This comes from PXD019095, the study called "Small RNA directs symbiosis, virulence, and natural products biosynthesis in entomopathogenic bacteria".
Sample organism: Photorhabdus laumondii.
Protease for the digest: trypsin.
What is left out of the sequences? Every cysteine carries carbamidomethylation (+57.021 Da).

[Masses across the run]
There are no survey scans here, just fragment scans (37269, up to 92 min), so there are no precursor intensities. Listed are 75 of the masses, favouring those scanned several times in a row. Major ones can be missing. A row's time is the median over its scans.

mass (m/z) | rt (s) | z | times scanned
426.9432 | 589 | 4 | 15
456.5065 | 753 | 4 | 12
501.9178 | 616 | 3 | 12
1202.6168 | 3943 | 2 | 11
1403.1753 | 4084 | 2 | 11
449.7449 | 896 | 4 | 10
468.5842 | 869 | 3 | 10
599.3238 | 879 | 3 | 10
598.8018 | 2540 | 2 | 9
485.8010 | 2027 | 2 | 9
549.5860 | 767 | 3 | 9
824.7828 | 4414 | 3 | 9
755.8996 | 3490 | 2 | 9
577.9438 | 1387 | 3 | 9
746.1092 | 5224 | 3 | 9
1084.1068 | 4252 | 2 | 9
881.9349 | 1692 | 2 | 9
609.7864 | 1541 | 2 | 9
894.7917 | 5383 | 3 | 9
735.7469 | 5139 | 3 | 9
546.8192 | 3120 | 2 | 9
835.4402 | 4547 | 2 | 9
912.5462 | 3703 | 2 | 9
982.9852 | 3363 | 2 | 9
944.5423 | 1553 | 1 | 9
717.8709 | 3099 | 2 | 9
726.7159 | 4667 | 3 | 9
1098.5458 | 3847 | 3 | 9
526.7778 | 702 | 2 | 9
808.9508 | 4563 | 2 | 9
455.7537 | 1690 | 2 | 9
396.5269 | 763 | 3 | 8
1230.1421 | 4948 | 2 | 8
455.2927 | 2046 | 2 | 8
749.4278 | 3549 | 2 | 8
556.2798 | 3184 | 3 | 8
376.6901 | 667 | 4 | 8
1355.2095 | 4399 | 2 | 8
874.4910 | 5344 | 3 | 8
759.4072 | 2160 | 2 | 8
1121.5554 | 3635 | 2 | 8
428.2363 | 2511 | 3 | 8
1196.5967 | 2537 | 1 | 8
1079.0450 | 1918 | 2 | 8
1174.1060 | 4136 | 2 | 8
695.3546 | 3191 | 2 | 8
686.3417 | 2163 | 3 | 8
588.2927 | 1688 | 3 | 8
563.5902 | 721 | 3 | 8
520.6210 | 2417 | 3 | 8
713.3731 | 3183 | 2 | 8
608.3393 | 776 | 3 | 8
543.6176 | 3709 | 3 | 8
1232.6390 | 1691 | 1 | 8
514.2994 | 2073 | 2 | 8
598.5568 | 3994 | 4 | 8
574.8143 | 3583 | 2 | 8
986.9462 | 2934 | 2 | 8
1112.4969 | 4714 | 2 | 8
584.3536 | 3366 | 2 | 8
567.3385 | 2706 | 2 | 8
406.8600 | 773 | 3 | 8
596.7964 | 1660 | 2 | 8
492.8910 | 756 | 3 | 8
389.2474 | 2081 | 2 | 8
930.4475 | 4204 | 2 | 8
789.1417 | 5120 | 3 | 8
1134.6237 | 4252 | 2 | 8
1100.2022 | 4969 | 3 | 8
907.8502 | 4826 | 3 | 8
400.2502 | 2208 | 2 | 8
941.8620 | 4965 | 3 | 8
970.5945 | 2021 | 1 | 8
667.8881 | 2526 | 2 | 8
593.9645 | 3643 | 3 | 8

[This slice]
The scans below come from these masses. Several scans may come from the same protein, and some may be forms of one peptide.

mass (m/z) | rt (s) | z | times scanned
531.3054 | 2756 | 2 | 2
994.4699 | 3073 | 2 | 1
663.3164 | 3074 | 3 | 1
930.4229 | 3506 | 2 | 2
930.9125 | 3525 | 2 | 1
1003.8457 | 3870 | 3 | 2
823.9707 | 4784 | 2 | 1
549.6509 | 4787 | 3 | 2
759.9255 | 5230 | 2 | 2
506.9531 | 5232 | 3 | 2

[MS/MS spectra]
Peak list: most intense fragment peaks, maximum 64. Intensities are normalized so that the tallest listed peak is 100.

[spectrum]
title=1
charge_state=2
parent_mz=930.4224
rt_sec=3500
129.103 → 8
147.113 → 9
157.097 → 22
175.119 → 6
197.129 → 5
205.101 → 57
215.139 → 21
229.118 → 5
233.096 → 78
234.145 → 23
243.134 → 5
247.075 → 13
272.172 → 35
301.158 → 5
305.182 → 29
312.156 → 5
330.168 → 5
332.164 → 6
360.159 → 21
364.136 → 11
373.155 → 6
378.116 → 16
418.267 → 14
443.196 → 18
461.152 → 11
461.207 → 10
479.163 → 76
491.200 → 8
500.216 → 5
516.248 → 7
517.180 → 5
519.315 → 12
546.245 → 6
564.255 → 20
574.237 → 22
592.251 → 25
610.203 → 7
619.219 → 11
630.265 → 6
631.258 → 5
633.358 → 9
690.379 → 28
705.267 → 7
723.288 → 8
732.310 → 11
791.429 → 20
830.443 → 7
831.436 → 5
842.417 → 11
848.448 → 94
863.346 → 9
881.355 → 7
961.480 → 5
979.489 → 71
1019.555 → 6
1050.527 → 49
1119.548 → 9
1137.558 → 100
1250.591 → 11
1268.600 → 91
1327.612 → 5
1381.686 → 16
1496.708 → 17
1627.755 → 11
Peak labels:
ion	m/z
y1-H2O	129.10
y1	147.11
internal TL-H2O	197.13
a2	205.10
internal TL	215.14
internal DI	229.12
b2	233.10
y2	234.15
internal MD	247.08
y3	305.18
internal IMS	332.16
internal MDI	360.16
b3	364.14
internal MMD	378.12
y4	418.27
b4-H2O	461.15
b4	479.16
internal MMDI	491.20
y5	519.32
a5	564.26
b5-H2O	574.24
b5	592.25
y6	633.36
y7	690.38
b6	723.29
y8	791.43
y9-H2O	830.44
y9-H2O M+1	831.44
y9	848.45
b8-H2O	863.35
b8	881.36
y10-H2O	961.48
y10	979.49
y11	1050.53
y12-H2O	1119.55
y12	1137.56
y13-H2O	1250.59
y13	1268.60
y14	1381.69
y15	1496.71
y16	1627.76
Sequence: TMMDIMSAMGTGNTLASK (prob. 99%)
From: Tetratricopeptide repeat protein (GPY51_11315, A0A6L9JMS0)

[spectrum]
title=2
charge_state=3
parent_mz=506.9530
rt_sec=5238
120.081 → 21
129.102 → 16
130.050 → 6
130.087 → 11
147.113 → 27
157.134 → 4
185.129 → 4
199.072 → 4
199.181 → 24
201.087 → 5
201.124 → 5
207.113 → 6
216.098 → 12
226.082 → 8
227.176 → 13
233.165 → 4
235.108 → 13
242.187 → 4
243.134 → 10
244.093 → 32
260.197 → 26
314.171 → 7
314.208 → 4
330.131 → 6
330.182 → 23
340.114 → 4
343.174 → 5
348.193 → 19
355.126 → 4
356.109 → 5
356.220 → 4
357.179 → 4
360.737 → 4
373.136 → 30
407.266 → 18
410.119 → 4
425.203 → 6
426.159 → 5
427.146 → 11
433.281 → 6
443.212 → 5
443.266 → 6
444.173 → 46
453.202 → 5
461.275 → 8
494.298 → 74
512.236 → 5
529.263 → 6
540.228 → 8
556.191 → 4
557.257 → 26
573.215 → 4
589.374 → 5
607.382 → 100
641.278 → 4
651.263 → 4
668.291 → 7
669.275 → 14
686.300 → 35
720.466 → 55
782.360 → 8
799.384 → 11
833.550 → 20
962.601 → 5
Peak labels:
ion	m/z
immonium F	120.08
y1-H2O	129.10
y1-NH3	130.09
y1	147.11
internal AL-CO	157.13
internal AL	185.13
internal LL-CO	199.18
internal EA	201.09
internal LS	201.12
internal SF-CO	207.11
a2	216.10
b2-H2O	226.08
internal LL	227.18
internal SF	235.11
y2-H2O	242.19
internal LE	243.13
b2	244.09
y2	260.20
internal EAL	314.17
internal LLS	314.21
internal EEA	330.13
internal LSF-H2O	330.18
internal LSF	348.19
b3-H2O	355.13
b3-NH3	356.11
internal LEL	356.22
y6++	360.74
b3	373.14
y3	407.27
b4-H2O	426.16
b4-NH3	427.15
internal EEAL	443.21
b4	444.17
internal LLSF	461.28
y4	494.30
a5	529.26
b5-NH3	540.23
b5	557.26
y5-H2O	589.37
y5	607.38
b6-H2O	668.29
b6-NH3	669.28
b6	686.30
y6	720.47
b7-NH3	782.36
b7	799.38
y7	833.55
y8	962.60
Sequence: NEEALELLLSFLK (prob. 99%)
From: Tetratricopeptide repeat protein (GPY51_11315, A0A6L9JMS0)

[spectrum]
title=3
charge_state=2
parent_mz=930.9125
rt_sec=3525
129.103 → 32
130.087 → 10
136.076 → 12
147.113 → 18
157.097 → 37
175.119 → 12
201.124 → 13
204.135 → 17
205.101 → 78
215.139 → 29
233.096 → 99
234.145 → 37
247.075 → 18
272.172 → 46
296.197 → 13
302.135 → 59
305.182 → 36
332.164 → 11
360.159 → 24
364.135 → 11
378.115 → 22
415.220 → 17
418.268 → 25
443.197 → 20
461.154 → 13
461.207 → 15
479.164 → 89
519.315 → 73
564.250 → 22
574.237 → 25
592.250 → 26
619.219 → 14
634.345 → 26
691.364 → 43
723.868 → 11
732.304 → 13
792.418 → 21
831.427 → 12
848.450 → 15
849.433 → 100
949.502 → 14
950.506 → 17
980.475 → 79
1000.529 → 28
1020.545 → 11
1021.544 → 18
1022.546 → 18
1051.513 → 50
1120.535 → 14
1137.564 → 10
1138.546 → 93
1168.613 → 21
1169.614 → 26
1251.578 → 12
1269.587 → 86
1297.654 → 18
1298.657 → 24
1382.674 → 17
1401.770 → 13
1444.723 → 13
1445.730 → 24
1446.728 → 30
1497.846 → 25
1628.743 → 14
Against scan 1, this peptide measures about 0.98 Da heavier. Recurring here: that scan's b3, b4, b5, y1, y2, y3, y4 and y5. Shifted by that mass: scan 1's y6 to 634.35, y7 to 691.36, y8 to 792.42, y9 to 849.43, y10 to 980.48.
Peak labels:
ion	m/z
y1-H2O	129.10
y1-NH3	130.09
y1	147.11
a2	205.10
internal TL	215.14
b2	233.10
y2	234.15
internal MD	247.08
y3	305.18
internal IMS	332.16
internal MDI	360.16
b3	364.14
internal MMD	378.12
y4	418.27
b4-H2O	461.15
b4	479.16
y5	519.32
a5	564.25
b5-H2O	574.24
b5	592.25
y6	634.35
y7	691.36
y8	792.42
y9-H2O	831.43
y9	849.43
y10	980.48
y11	1051.51
y12-H2O	1120.54
y12	1138.55
y13-H2O	1251.58
y13	1269.59
y14	1382.67
y16	1628.74
Sequence: TMMDIMSAMGTGN[Deamidated]TLASK (prob. 99%)
From: Tetratricopeptide repeat protein (GPY51_11315, A0A6L9JMS0)

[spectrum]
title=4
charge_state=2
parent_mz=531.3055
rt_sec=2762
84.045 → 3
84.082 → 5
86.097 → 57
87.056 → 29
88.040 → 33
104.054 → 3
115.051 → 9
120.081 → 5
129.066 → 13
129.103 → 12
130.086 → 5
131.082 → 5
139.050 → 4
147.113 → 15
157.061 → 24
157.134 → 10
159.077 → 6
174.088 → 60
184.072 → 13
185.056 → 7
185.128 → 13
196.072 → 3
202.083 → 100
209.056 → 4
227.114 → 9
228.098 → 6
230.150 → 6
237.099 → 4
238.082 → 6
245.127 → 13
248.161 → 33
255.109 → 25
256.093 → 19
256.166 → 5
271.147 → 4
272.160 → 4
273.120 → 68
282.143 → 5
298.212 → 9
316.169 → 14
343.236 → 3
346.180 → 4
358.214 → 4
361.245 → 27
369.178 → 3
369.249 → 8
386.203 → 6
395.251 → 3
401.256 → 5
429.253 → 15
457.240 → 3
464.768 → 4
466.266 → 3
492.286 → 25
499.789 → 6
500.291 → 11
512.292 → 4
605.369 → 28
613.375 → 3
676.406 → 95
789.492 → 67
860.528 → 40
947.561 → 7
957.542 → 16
Peak labels:
ion	m/z
immonium K-NH3	84.08
immonium L/I	86.10
a1	87.06
immonium M	104.05
y1-H2O	129.10
y1-NH3	130.09
internal SA-CO	131.08
y1	147.11
internal AI-CO	157.13
internal SA	159.08
a2	174.09
b2-H2O	184.07
b2-NH3	185.06
internal AI	185.13
b2	202.08
y2-H2O	230.15
a3	245.13
y2	248.16
b3-H2O	255.11
b3-NH3	256.09
internal AIA	256.17
internal SAI	272.16
b3	273.12
internal IAL	298.21
internal ALM	316.17
y3-H2O	343.24
internal MLT	346.18
a4	358.21
y3	361.25
b4-NH3	369.18
internal AIAL	369.25
b4	386.20
y7++	395.25
a5	429.25
b5	457.24
y4	492.29
y5	605.37
y6	676.41
y7	789.49
y8	860.53
y9	947.56
Sequence: NSAIALMLTK (prob. 99%)
From: Tetratricopeptide repeat protein (GPY51_11315, A0A6L9JMS0)

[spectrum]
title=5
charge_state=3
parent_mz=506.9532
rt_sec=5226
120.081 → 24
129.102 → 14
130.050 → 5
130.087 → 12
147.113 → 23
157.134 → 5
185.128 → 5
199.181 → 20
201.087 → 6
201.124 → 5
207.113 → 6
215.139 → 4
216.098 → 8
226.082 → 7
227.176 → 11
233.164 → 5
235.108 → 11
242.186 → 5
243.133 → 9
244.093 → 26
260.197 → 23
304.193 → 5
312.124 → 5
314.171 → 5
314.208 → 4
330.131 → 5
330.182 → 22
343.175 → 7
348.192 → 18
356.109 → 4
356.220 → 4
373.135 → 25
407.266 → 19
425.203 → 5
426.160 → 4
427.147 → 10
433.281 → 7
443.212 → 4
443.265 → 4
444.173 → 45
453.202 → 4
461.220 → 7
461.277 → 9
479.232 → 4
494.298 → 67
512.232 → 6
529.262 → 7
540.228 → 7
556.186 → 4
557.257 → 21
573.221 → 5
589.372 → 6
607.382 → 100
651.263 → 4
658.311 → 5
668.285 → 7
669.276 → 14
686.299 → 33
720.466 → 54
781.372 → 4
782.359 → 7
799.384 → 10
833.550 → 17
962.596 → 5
Same precursor as scan 2 and at about the same time. Recurring here: that scan's y1, y2, y3, y4, y5, y6, y7 and y8.
Peak labels:
ion	m/z
immonium F	120.08
y1-H2O	129.10
y1-NH3	130.09
y1	147.11
internal AL-CO	157.13
internal AL	185.13
internal LL-CO	199.18
internal EA	201.09
internal LS	201.12
internal SF-CO	207.11
internal LE-CO	215.14
a2	216.10
b2-H2O	226.08
internal LL	227.18
internal SF	235.11
y2-H2O	242.19
internal LE	243.13
b2	244.09
y2	260.20
y5++	304.19
internal EEA-H2O	312.12
internal EAL	314.17
internal LLS	314.21
internal EEA	330.13
internal LSF-H2O	330.18
internal LSF	348.19
b3-NH3	356.11
internal LEL	356.22
b3	373.14
y3	407.27
b4-H2O	426.16
b4-NH3	427.15
internal EEAL	443.21
b4	444.17
internal LLSF	461.28
y4	494.30
a5	529.26
b5-NH3	540.23
b5	557.26
y5-H2O	589.37
y5	607.38
a6	658.31
b6-H2O	668.29
b6-NH3	669.28
b6	686.30
y6	720.47
b7-H2O	781.37
b7-NH3	782.36
b7	799.38
y7	833.55
y8	962.60
Sequence: NEEALELLLSFLK (prob. 99%)
From: Tetratricopeptide repeat protein (GPY51_11315, A0A6L9JMS0)

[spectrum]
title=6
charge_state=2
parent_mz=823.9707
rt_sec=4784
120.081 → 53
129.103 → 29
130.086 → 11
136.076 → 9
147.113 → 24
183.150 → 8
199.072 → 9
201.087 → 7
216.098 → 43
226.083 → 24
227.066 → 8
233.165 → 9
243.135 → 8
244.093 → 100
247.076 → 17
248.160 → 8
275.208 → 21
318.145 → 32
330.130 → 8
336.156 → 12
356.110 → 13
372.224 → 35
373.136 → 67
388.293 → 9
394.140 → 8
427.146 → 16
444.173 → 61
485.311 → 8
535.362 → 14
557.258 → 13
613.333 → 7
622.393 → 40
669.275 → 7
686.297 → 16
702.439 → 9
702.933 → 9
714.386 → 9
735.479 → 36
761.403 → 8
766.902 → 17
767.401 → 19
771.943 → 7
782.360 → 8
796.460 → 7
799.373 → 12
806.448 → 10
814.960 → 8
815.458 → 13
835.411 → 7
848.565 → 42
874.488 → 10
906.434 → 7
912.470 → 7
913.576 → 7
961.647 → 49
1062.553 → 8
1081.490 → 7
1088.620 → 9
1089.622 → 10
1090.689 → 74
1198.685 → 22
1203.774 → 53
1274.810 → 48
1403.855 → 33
Against scan 5, this peptide measures about 128.09 Da heavier. Recurring here: that scan's b2, b3, b4, b5, b6 and y1. Moved by the same mass: scan 5's y2 to 388.29 (y3 here), y3 to 535.36 (y4 here), y4 to 622.39 (y5 here), y5 to 735.48 (y6 here), y6 to 848.57 (y7 here).
Peak labels:
ion	m/z
immonium F	120.08
y1-H2O	129.10
y1-NH3	130.09
y1	147.11
internal EA	201.09
a2	216.10
b2-H2O	226.08
b2-NH3	227.07
internal LE	243.14
b2	244.09
y2	275.21
internal EEA	330.13
b3-NH3	356.11
b3	373.14
y3	388.29
b4-NH3	427.15
b4	444.17
y4	535.36
b5	557.26
y5	622.39
b6-NH3	669.28
b6	686.30
y6	735.48
b7-NH3	782.36
prec-NH3++	815.46
y7	848.57
b8	912.47
y8	961.65
y9	1090.69
y10	1203.77
y11	1274.81
y12	1403.86
Sequence: NEEALELLLSFLKK (prob. 99%)
From: Tetratricopeptide repeat protein (GPY51_11315, A0A6L9JMS0)

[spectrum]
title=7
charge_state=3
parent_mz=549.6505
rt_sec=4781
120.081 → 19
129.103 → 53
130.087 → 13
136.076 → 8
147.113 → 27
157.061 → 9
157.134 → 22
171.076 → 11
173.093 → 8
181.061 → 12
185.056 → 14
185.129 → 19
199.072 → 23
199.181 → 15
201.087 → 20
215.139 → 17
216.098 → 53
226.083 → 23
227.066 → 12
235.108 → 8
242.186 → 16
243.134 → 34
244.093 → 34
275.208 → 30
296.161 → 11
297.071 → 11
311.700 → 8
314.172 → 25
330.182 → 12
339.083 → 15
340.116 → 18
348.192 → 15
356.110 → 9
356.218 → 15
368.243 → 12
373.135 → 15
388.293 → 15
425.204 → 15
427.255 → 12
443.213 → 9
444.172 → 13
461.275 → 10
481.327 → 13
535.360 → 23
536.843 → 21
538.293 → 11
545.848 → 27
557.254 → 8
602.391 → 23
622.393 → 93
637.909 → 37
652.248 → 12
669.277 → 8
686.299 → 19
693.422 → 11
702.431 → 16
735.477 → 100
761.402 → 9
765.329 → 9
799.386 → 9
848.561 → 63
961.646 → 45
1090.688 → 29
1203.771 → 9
The same neutral mass as scan 6, in a different charge state and at about the same time. Recurring here: scan 6's y3, y4, y5, y6, y7, y8, y9 and y10.
Peak labels:
ion	m/z
immonium F	120.08
y1-H2O	129.10
y1-NH3	130.09
y1	147.11
internal AL-CO	157.13
internal EA-CO	173.09
internal AL	185.13
internal EA	201.09
internal LE-CO	215.14
a2	216.10
b2-H2O	226.08
b2-NH3	227.07
internal SF	235.11
internal LK	242.19
internal LE	243.13
b2	244.09
y2	275.21
internal EAL-H2O	296.16
y5++	311.70
internal EAL	314.17
internal LSF-H2O	330.18
internal LSF	348.19
b3-NH3	356.11
internal LEL	356.22
y6++	368.24
b3	373.14
y3	388.29
internal ALEL	427.26
internal EEAL	443.21
b4	444.17
internal LLSF	461.28
y8++	481.33
y4	535.36
y9-H2O++	536.84
y9++	545.85
b5	557.25
y10++	602.39
y5	622.39
y11++	637.91
b6-NH3	669.28
b6	686.30
y12-H2O++	693.42
y12++	702.43
y6	735.48
b7	799.39
y7	848.56
y8	961.65
y9	1090.69
y10	1203.77
Sequence: NEEALELLLSFLKK (prob. 99%)
From: Tetratricopeptide repeat protein (GPY51_11315, A0A6L9JMS0)

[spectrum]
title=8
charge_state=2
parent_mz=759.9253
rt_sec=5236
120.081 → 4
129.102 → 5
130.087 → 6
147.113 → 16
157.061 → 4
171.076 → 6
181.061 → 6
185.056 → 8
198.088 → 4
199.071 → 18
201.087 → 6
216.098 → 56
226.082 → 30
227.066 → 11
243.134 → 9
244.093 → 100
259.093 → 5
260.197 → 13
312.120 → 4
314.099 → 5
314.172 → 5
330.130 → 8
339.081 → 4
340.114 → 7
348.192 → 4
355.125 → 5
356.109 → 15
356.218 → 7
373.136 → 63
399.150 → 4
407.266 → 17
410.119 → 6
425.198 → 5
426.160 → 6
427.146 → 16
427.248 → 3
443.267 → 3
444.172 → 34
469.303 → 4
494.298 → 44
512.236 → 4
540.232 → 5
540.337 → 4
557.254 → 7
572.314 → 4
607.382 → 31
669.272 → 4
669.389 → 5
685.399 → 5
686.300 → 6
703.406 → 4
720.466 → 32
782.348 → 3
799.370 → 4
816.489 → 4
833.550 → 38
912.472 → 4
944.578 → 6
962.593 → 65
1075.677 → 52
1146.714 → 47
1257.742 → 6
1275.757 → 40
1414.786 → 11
Same neutral mass as scan 2, at another charge and at about the same time. Recurring here: scan 2's y1, y2, y3, y4, y5, y6, y7 and y8.
Peak labels:
ion	m/z
immonium F	120.08
y1-H2O	129.10
y1-NH3	130.09
y1	147.11
internal EA	201.09
a2	216.10
b2-H2O	226.08
b2-NH3	227.07
internal LE	243.13
b2	244.09
internal EE	259.09
y2	260.20
internal EEA-H2O	312.12
internal EAL	314.17
internal EEA	330.13
internal LSF	348.19
b3-H2O	355.13
b3-NH3	356.11
internal LEL	356.22
b3	373.14
y3	407.27
b4-H2O	426.16
b4-NH3	427.15
b4	444.17
internal LELL	469.30
y4	494.30
b5-NH3	540.23
b5	557.25
y5	607.38
b6-NH3	669.27
b6	686.30
y6	720.47
y7	833.55
b8	912.47
y8-H2O	944.58
y8	962.59
y9	1075.68
y10	1146.71
y11-H2O	1257.74
y11	1275.76
Sequence: NEEALELLLSFLK (prob. 99%)
From: Tetratricopeptide repeat protein (GPY51_11315, A0A6L9JMS0)

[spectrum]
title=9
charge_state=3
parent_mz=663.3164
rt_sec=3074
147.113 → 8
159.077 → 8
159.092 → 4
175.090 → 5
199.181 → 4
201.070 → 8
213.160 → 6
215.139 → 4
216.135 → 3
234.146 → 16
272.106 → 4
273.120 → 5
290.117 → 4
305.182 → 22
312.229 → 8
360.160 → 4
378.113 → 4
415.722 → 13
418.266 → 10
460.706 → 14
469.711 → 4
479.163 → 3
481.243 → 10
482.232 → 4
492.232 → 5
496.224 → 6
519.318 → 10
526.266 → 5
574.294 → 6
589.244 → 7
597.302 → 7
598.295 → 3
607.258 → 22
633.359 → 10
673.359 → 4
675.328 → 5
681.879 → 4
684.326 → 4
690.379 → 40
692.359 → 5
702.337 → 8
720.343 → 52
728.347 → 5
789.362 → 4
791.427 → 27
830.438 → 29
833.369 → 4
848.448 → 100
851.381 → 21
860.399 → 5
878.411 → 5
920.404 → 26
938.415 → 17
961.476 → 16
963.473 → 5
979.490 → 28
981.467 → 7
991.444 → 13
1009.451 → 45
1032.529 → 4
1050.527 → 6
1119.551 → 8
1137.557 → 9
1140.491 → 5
Relative to scan 1, this peptide measures about 128.10 Da heavier. The peaks in common include scan 1's y5, y6, y7, y8, y9, y10, y11 and y12. Shifted by that mass: scan 1's b3 to 492.23 (b4 here), b4 to 607.26 (b5 here), b5 to 720.34 (b6 here), b6 to 851.38 (b7 here), b8 to 1009.45 (b9 here).
Peak labels:
ion	m/z
y1	147.11
internal SA	159.08
internal TL	215.14
y2-H2O	216.14
y2	234.15
internal MSA-H2O	272.11
internal TGN	273.12
internal MSA	290.12
y3	305.18
internal MDI	360.16
internal MMD	378.11
y9-H2O++	415.72
y4	418.27
b8-H2O++	460.71
b8++	469.71
internal TMMD	479.16
y10-H2O++	481.24
b4	492.23
b9-H2O++	496.22
y5	519.32
b5-H2O	589.24
b5	607.26
y6	633.36
y7	690.38
b6-H2O	702.34
b6	720.34
y8	791.43
y9-H2O	830.44
b7-H2O	833.37
y9	848.45
b7	851.38
b8-H2O	920.40
b8	938.42
y10-H2O	961.48
y10	979.49
a9	981.47
b9-H2O	991.44
b9	1009.45
y11	1050.53
y12-H2O	1119.55
y12	1137.56
b10	1140.49
Sequence: KTMMDIMSAMGTGNTLASK (prob. 99%)
From: Tetratricopeptide repeat protein (GPY51_11315, A0A6L9JMS0)

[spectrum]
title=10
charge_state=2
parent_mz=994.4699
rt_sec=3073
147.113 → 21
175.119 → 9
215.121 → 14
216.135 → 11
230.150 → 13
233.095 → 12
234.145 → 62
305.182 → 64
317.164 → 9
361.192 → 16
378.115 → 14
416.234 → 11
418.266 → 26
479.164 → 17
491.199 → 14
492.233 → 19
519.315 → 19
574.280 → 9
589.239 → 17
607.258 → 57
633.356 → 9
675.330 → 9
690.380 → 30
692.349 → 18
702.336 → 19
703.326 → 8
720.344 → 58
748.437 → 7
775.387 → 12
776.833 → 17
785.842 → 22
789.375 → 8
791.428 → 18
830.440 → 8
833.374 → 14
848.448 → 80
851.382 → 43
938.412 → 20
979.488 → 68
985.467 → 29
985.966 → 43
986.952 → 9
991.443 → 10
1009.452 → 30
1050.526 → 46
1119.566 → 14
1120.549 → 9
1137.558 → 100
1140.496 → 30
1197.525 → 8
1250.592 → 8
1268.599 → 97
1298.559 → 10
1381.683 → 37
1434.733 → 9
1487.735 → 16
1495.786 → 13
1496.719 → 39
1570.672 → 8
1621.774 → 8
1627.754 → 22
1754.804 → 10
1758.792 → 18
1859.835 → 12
Same neutral mass as scan 9, in a different charge state and at about the same time. Recurring here: that scan's y5, y6, y7, y8, y9, y10, y11 and y12.
Peak labels:
ion	m/z
y1	147.11
y2-H2O	216.14
b2	230.15
internal TM	233.10
y2	234.15
y3	305.18
b3	361.19
internal MMD	378.12
y4	418.27
internal TMMD	479.16
internal MMDI	491.20
b4	492.23
y5	519.32
b5	607.26
y6	633.36
y7	690.38
a6	692.35
b6-H2O	702.34
b6	720.34
b15-H2O++	776.83
b15++	785.84
y8	791.43
y9-H2O	830.44
b7-H2O	833.37
y9	848.45
b7	851.38
b8	938.41
y10	979.49
prec-H2O++	985.47
prec-NH3++	985.97
b9-H2O	991.44
b9	1009.45
y11	1050.53
y12	1137.56
b10	1140.50
b11	1197.53
y13-H2O	1250.59
y13	1268.60
b12	1298.56
y14	1381.68
y15	1496.72
b15	1570.67
y16	1627.75
b17	1754.80
y17	1758.79
y18	1859.84
Sequence: KTMMDIMSAMGTGNTLASK (prob. 99%)
From: Tetratricopeptide repeat protein (GPY51_11315, A0A6L9JMS0)

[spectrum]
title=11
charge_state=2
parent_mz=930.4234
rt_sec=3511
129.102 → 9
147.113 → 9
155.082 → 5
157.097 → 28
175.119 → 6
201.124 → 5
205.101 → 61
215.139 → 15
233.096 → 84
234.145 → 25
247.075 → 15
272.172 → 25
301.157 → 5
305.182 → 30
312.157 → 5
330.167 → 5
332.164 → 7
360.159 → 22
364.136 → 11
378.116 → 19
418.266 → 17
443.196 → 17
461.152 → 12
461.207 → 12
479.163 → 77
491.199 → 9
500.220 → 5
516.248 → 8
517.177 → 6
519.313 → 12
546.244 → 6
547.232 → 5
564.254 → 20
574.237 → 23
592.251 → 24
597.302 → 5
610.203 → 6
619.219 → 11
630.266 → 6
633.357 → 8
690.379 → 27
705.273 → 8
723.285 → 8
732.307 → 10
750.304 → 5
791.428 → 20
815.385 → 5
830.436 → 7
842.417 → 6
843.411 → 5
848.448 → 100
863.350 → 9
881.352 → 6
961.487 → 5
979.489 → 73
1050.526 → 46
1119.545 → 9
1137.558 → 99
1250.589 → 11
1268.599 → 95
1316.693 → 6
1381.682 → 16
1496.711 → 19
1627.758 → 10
The same precursor as scan 1 and at about the same time. Shared peaks include that scan's y9, y10, y11, y12, y13, y14, y15 and y16.
Peak labels:
ion	m/z
y1-H2O	129.10
y1	147.11
a2	205.10
internal TL	215.14
b2	233.10
y2	234.15
internal MD	247.08
y3	305.18
internal IMS	332.16
internal MDI	360.16
b3	364.14
internal MMD	378.12
y4	418.27
b4-H2O	461.15
b4	479.16
internal MMDI	491.20
y5	519.31
a5	564.25
b5-H2O	574.24
b5	592.25
y6	633.36
y7	690.38
b6-H2O	705.27
b6	723.29
y8	791.43
y9-H2O	830.44
y9	848.45
b8-H2O	863.35
b8	881.35
y10-H2O	961.49
y10	979.49
y11	1050.53
y12-H2O	1119.55
y12	1137.56
y13-H2O	1250.59
y13	1268.60
y14	1381.68
y15	1496.71
y16	1627.76
Sequence: TMMDIMSAMGTGNTLASK (prob. 99%)
From: Tetratricopeptide repeat protein (GPY51_11315, A0A6L9JMS0)

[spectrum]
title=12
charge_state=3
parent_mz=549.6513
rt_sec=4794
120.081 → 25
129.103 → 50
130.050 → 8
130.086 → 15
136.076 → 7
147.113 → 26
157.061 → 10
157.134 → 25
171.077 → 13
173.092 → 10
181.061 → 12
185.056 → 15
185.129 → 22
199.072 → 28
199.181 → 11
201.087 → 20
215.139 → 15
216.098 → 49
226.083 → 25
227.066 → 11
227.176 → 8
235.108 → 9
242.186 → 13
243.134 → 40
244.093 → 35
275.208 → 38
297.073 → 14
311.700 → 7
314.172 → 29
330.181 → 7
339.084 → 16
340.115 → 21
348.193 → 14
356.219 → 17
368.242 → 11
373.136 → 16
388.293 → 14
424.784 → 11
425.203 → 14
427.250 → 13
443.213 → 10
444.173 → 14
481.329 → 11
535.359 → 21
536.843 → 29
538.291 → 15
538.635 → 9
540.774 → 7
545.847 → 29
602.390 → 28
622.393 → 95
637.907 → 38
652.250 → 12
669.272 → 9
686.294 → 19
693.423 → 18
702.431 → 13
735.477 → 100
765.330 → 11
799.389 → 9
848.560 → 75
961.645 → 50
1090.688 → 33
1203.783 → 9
Same precursor as scan 7 and at about the same time. Recurring here: that scan's y7, y8, y8++, y9, y9++, y10++, y11++ and y12++.
Peak labels:
ion	m/z
immonium F	120.08
y1-H2O	129.10
y1-NH3	130.09
y1	147.11
internal AL-CO	157.13
internal EA-CO	173.09
internal AL	185.13
internal LL-CO	199.18
internal EA	201.09
internal LE-CO	215.14
a2	216.10
b2-H2O	226.08
b2-NH3	227.07
internal LL	227.18
internal SF	235.11
internal LK	242.19
internal LE	243.13
b2	244.09
y2	275.21
y5++	311.70
internal EAL	314.17
internal LSF-H2O	330.18
internal LSF	348.19
internal LEL	356.22
y6++	368.24
b3	373.14
y3	388.29
y7++	424.78
internal ALEL	427.25
internal EEAL	443.21
b4	444.17
y8++	481.33
y4	535.36
y9-H2O++	536.84
y9++	545.85
y10++	602.39
y5	622.39
y11++	637.91
b6-NH3	669.27
b6	686.29
y12-H2O++	693.42
y12++	702.43
y6	735.48
b7	799.39
y7	848.56
y8	961.65
y9	1090.69
Sequence: NEEALELLLSFLKK (prob. 99%)
From: Tetratricopeptide repeat protein (GPY51_11315, A0A6L9JMS0)

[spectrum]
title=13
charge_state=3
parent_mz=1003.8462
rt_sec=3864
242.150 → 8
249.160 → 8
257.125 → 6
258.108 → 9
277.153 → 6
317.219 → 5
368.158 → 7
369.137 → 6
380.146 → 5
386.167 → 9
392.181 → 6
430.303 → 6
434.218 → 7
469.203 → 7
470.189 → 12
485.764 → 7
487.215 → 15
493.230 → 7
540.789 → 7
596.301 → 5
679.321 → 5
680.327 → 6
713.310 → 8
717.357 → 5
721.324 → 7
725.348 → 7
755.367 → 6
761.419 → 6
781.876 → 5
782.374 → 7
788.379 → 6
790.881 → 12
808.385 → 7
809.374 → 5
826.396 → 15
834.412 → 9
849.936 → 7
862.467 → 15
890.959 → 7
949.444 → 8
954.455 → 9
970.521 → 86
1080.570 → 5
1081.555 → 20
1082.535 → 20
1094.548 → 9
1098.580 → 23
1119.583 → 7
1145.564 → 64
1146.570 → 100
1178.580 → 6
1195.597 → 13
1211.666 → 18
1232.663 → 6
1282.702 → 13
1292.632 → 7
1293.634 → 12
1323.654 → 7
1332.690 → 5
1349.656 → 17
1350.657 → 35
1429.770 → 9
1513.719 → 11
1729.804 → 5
Peak labels:
ion	m/z
internal IQ	242.15
internal QQ	257.13
internal QE	258.11
y3	317.22
b4-H2O	368.16
b4-NH3	369.14
b4	386.17
y4	430.30
b5-H2O	469.20
b5-NH3	470.19
y9++	485.76
b5	487.22
y10-H2O++	540.79
internal PEIQQ	596.30
b7	713.31
b8-H2O	808.39
b8-NH3	809.37
b8	826.40
b9	954.46
y9	970.52
y10-H2O	1080.57
y10-NH3	1081.56
y10	1098.58
b11-NH3	1178.58
b11	1195.60
y11	1211.67
y12	1282.70
b12	1323.65
y13	1429.77
Sequence: QAADTPEIQQLQQEFAIQPENAELAVK (prob. 99%)
From: Tetratricopeptide repeat protein (GPY51_11315, A0A6L9JMS0)

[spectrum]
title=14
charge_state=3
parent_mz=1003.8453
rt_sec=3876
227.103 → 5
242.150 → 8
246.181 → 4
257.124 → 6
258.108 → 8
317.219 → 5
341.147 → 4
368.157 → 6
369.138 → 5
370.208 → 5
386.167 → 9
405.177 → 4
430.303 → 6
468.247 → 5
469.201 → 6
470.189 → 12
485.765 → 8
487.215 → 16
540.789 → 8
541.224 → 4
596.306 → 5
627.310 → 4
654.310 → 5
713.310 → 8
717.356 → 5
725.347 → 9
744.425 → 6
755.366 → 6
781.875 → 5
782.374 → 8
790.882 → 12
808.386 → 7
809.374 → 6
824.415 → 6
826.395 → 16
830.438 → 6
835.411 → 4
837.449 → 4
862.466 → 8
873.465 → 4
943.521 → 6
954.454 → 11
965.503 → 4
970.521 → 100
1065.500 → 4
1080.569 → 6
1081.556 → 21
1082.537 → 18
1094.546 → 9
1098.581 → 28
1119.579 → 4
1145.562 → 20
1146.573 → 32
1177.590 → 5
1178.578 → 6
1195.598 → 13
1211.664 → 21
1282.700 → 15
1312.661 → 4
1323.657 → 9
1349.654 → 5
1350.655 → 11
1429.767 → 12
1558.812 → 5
Same precursor as scan 13 and at about the same time. The peaks in common include scan 13's y3, y4, y9, y9++, y10, y11, y12 and y13.
Peak labels:
ion	m/z
internal PE	227.10
internal IQ	242.15
y2	246.18
internal QQ	257.12
internal QE	258.11
y3	317.22
internal PEN	341.15
b4-H2O	368.16
b4-NH3	369.14
internal IQQ	370.21
b4	386.17
internal QEF	405.18
y4	430.30
internal PEIQ	468.25
b5-H2O	469.20
b5-NH3	470.19
y9++	485.77
b5	487.22
y10-H2O++	540.79
internal PENAE	541.22
internal PEIQQ	596.31
internal PENAEL	654.31
b7	713.31
y7	744.43
b8-H2O	808.39
b8-NH3	809.37
b8	826.40
y8	873.47
b9	954.45
y9	970.52
y10-H2O	1080.57
y10-NH3	1081.56
y10	1098.58
b11-H2O	1177.59
b11-NH3	1178.58
b11	1195.60
y11	1211.66
y12	1282.70
b12	1323.66
y13	1429.77
y14	1558.81
Sequence: QAADTPEIQQLQQEFAIQPENAELAVK (prob. 99%)
From: Tetratricopeptide repeat protein (GPY51_11315, A0A6L9JMS0)

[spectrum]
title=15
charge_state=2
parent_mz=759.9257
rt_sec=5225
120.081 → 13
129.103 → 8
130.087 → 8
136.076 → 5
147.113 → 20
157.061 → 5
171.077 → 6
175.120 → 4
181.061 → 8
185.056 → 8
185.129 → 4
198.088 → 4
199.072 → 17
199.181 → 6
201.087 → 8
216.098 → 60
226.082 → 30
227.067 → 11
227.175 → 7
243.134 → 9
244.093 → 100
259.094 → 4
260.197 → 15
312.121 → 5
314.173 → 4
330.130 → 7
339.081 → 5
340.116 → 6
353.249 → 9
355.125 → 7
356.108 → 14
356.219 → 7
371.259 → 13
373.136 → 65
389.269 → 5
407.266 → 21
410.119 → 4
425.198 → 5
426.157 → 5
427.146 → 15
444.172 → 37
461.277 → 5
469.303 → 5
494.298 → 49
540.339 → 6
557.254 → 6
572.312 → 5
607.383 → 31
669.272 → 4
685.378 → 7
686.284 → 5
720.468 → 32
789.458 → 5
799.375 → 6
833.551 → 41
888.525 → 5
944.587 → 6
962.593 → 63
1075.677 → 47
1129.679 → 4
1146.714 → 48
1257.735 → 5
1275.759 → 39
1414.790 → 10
Same neutral mass as scan 2, in a different charge state and at about the same time. The peaks in common include scan 2's y1, y2, y3, y4, y5, y6, y7 and y8.
Peak labels:
ion	m/z
immonium F	120.08
y1-H2O	129.10
y1-NH3	130.09
y1	147.11
internal AL	185.13
internal LL-CO	199.18
internal EA	201.09
a2	216.10
b2-H2O	226.08
b2-NH3	227.07
internal LL	227.18
internal LE	243.13
b2	244.09
internal EE	259.09
y2	260.20
internal EEA-H2O	312.12
internal EAL	314.17
internal EEA	330.13
b3-H2O	355.13
b3-NH3	356.11
internal LEL	356.22
b3	373.14
y3	407.27
b4-H2O	426.16
b4-NH3	427.15
b4	444.17
internal LLSF	461.28
internal LELL	469.30
y4	494.30
b5	557.25
y5	607.38
b6-NH3	669.27
y6	720.47
y7	833.55
y8-H2O	944.59
y8	962.59
y9	1075.68
y10-NH3	1129.68
y10	1146.71
y11-H2O	1257.74
y11	1275.76
Sequence: NEEALELLLSFLK (prob. 99%)
From: Tetratricopeptide repeat protein (GPY51_11315, A0A6L9JMS0)

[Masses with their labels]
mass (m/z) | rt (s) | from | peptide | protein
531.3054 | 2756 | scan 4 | NSAIALMLTK | Tetratricopeptide repeat protein (A0A6L9JMS0)
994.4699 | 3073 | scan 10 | KTMMDIMSAMGTGNTLASK | Tetratricopeptide repeat protein (A0A6L9JMS0)
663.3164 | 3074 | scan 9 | KTMMDIMSAMGTGNTLASK | Tetratricopeptide repeat protein (A0A6L9JMS0)
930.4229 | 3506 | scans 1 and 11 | TMMDIMSAMGTGNTLASK | Tetratricopeptide repeat protein (A0A6L9JMS0)
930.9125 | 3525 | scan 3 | TMMDIMSAMGTGN[Deamidated]TLASK | Tetratricopeptide repeat protein (A0A6L9JMS0)
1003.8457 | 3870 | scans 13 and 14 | QAADTPEIQQLQQEFAIQPENAELAVK | Tetratricopeptide repeat protein (A0A6L9JMS0)
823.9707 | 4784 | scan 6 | NEEALELLLSFLKK | Tetratricopeptide repeat protein (A0A6L9JMS0)
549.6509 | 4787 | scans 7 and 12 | NEEALELLLSFLKK | Tetratricopeptide repeat protein (A0A6L9JMS0)
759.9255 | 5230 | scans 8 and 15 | NEEALELLLSFLK | Tetratricopeptide repeat protein (A0A6L9JMS0)
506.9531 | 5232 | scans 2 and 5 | NEEALELLLSFLK | Tetratricopeptide repeat protein (A0A6L9JMS0)

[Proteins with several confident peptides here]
- Scans 1, 2, 3, 4, 5, 6, 7, 8, 9, 10, 11, 12, 13, 14 and 15: 6 peptides of Tetratricopeptide repeat protein (GPY51_11315, A0A6L9JMS0). These scans cover residues 148-157, 196-222, 233-246 and 257-275 of its 285 residues.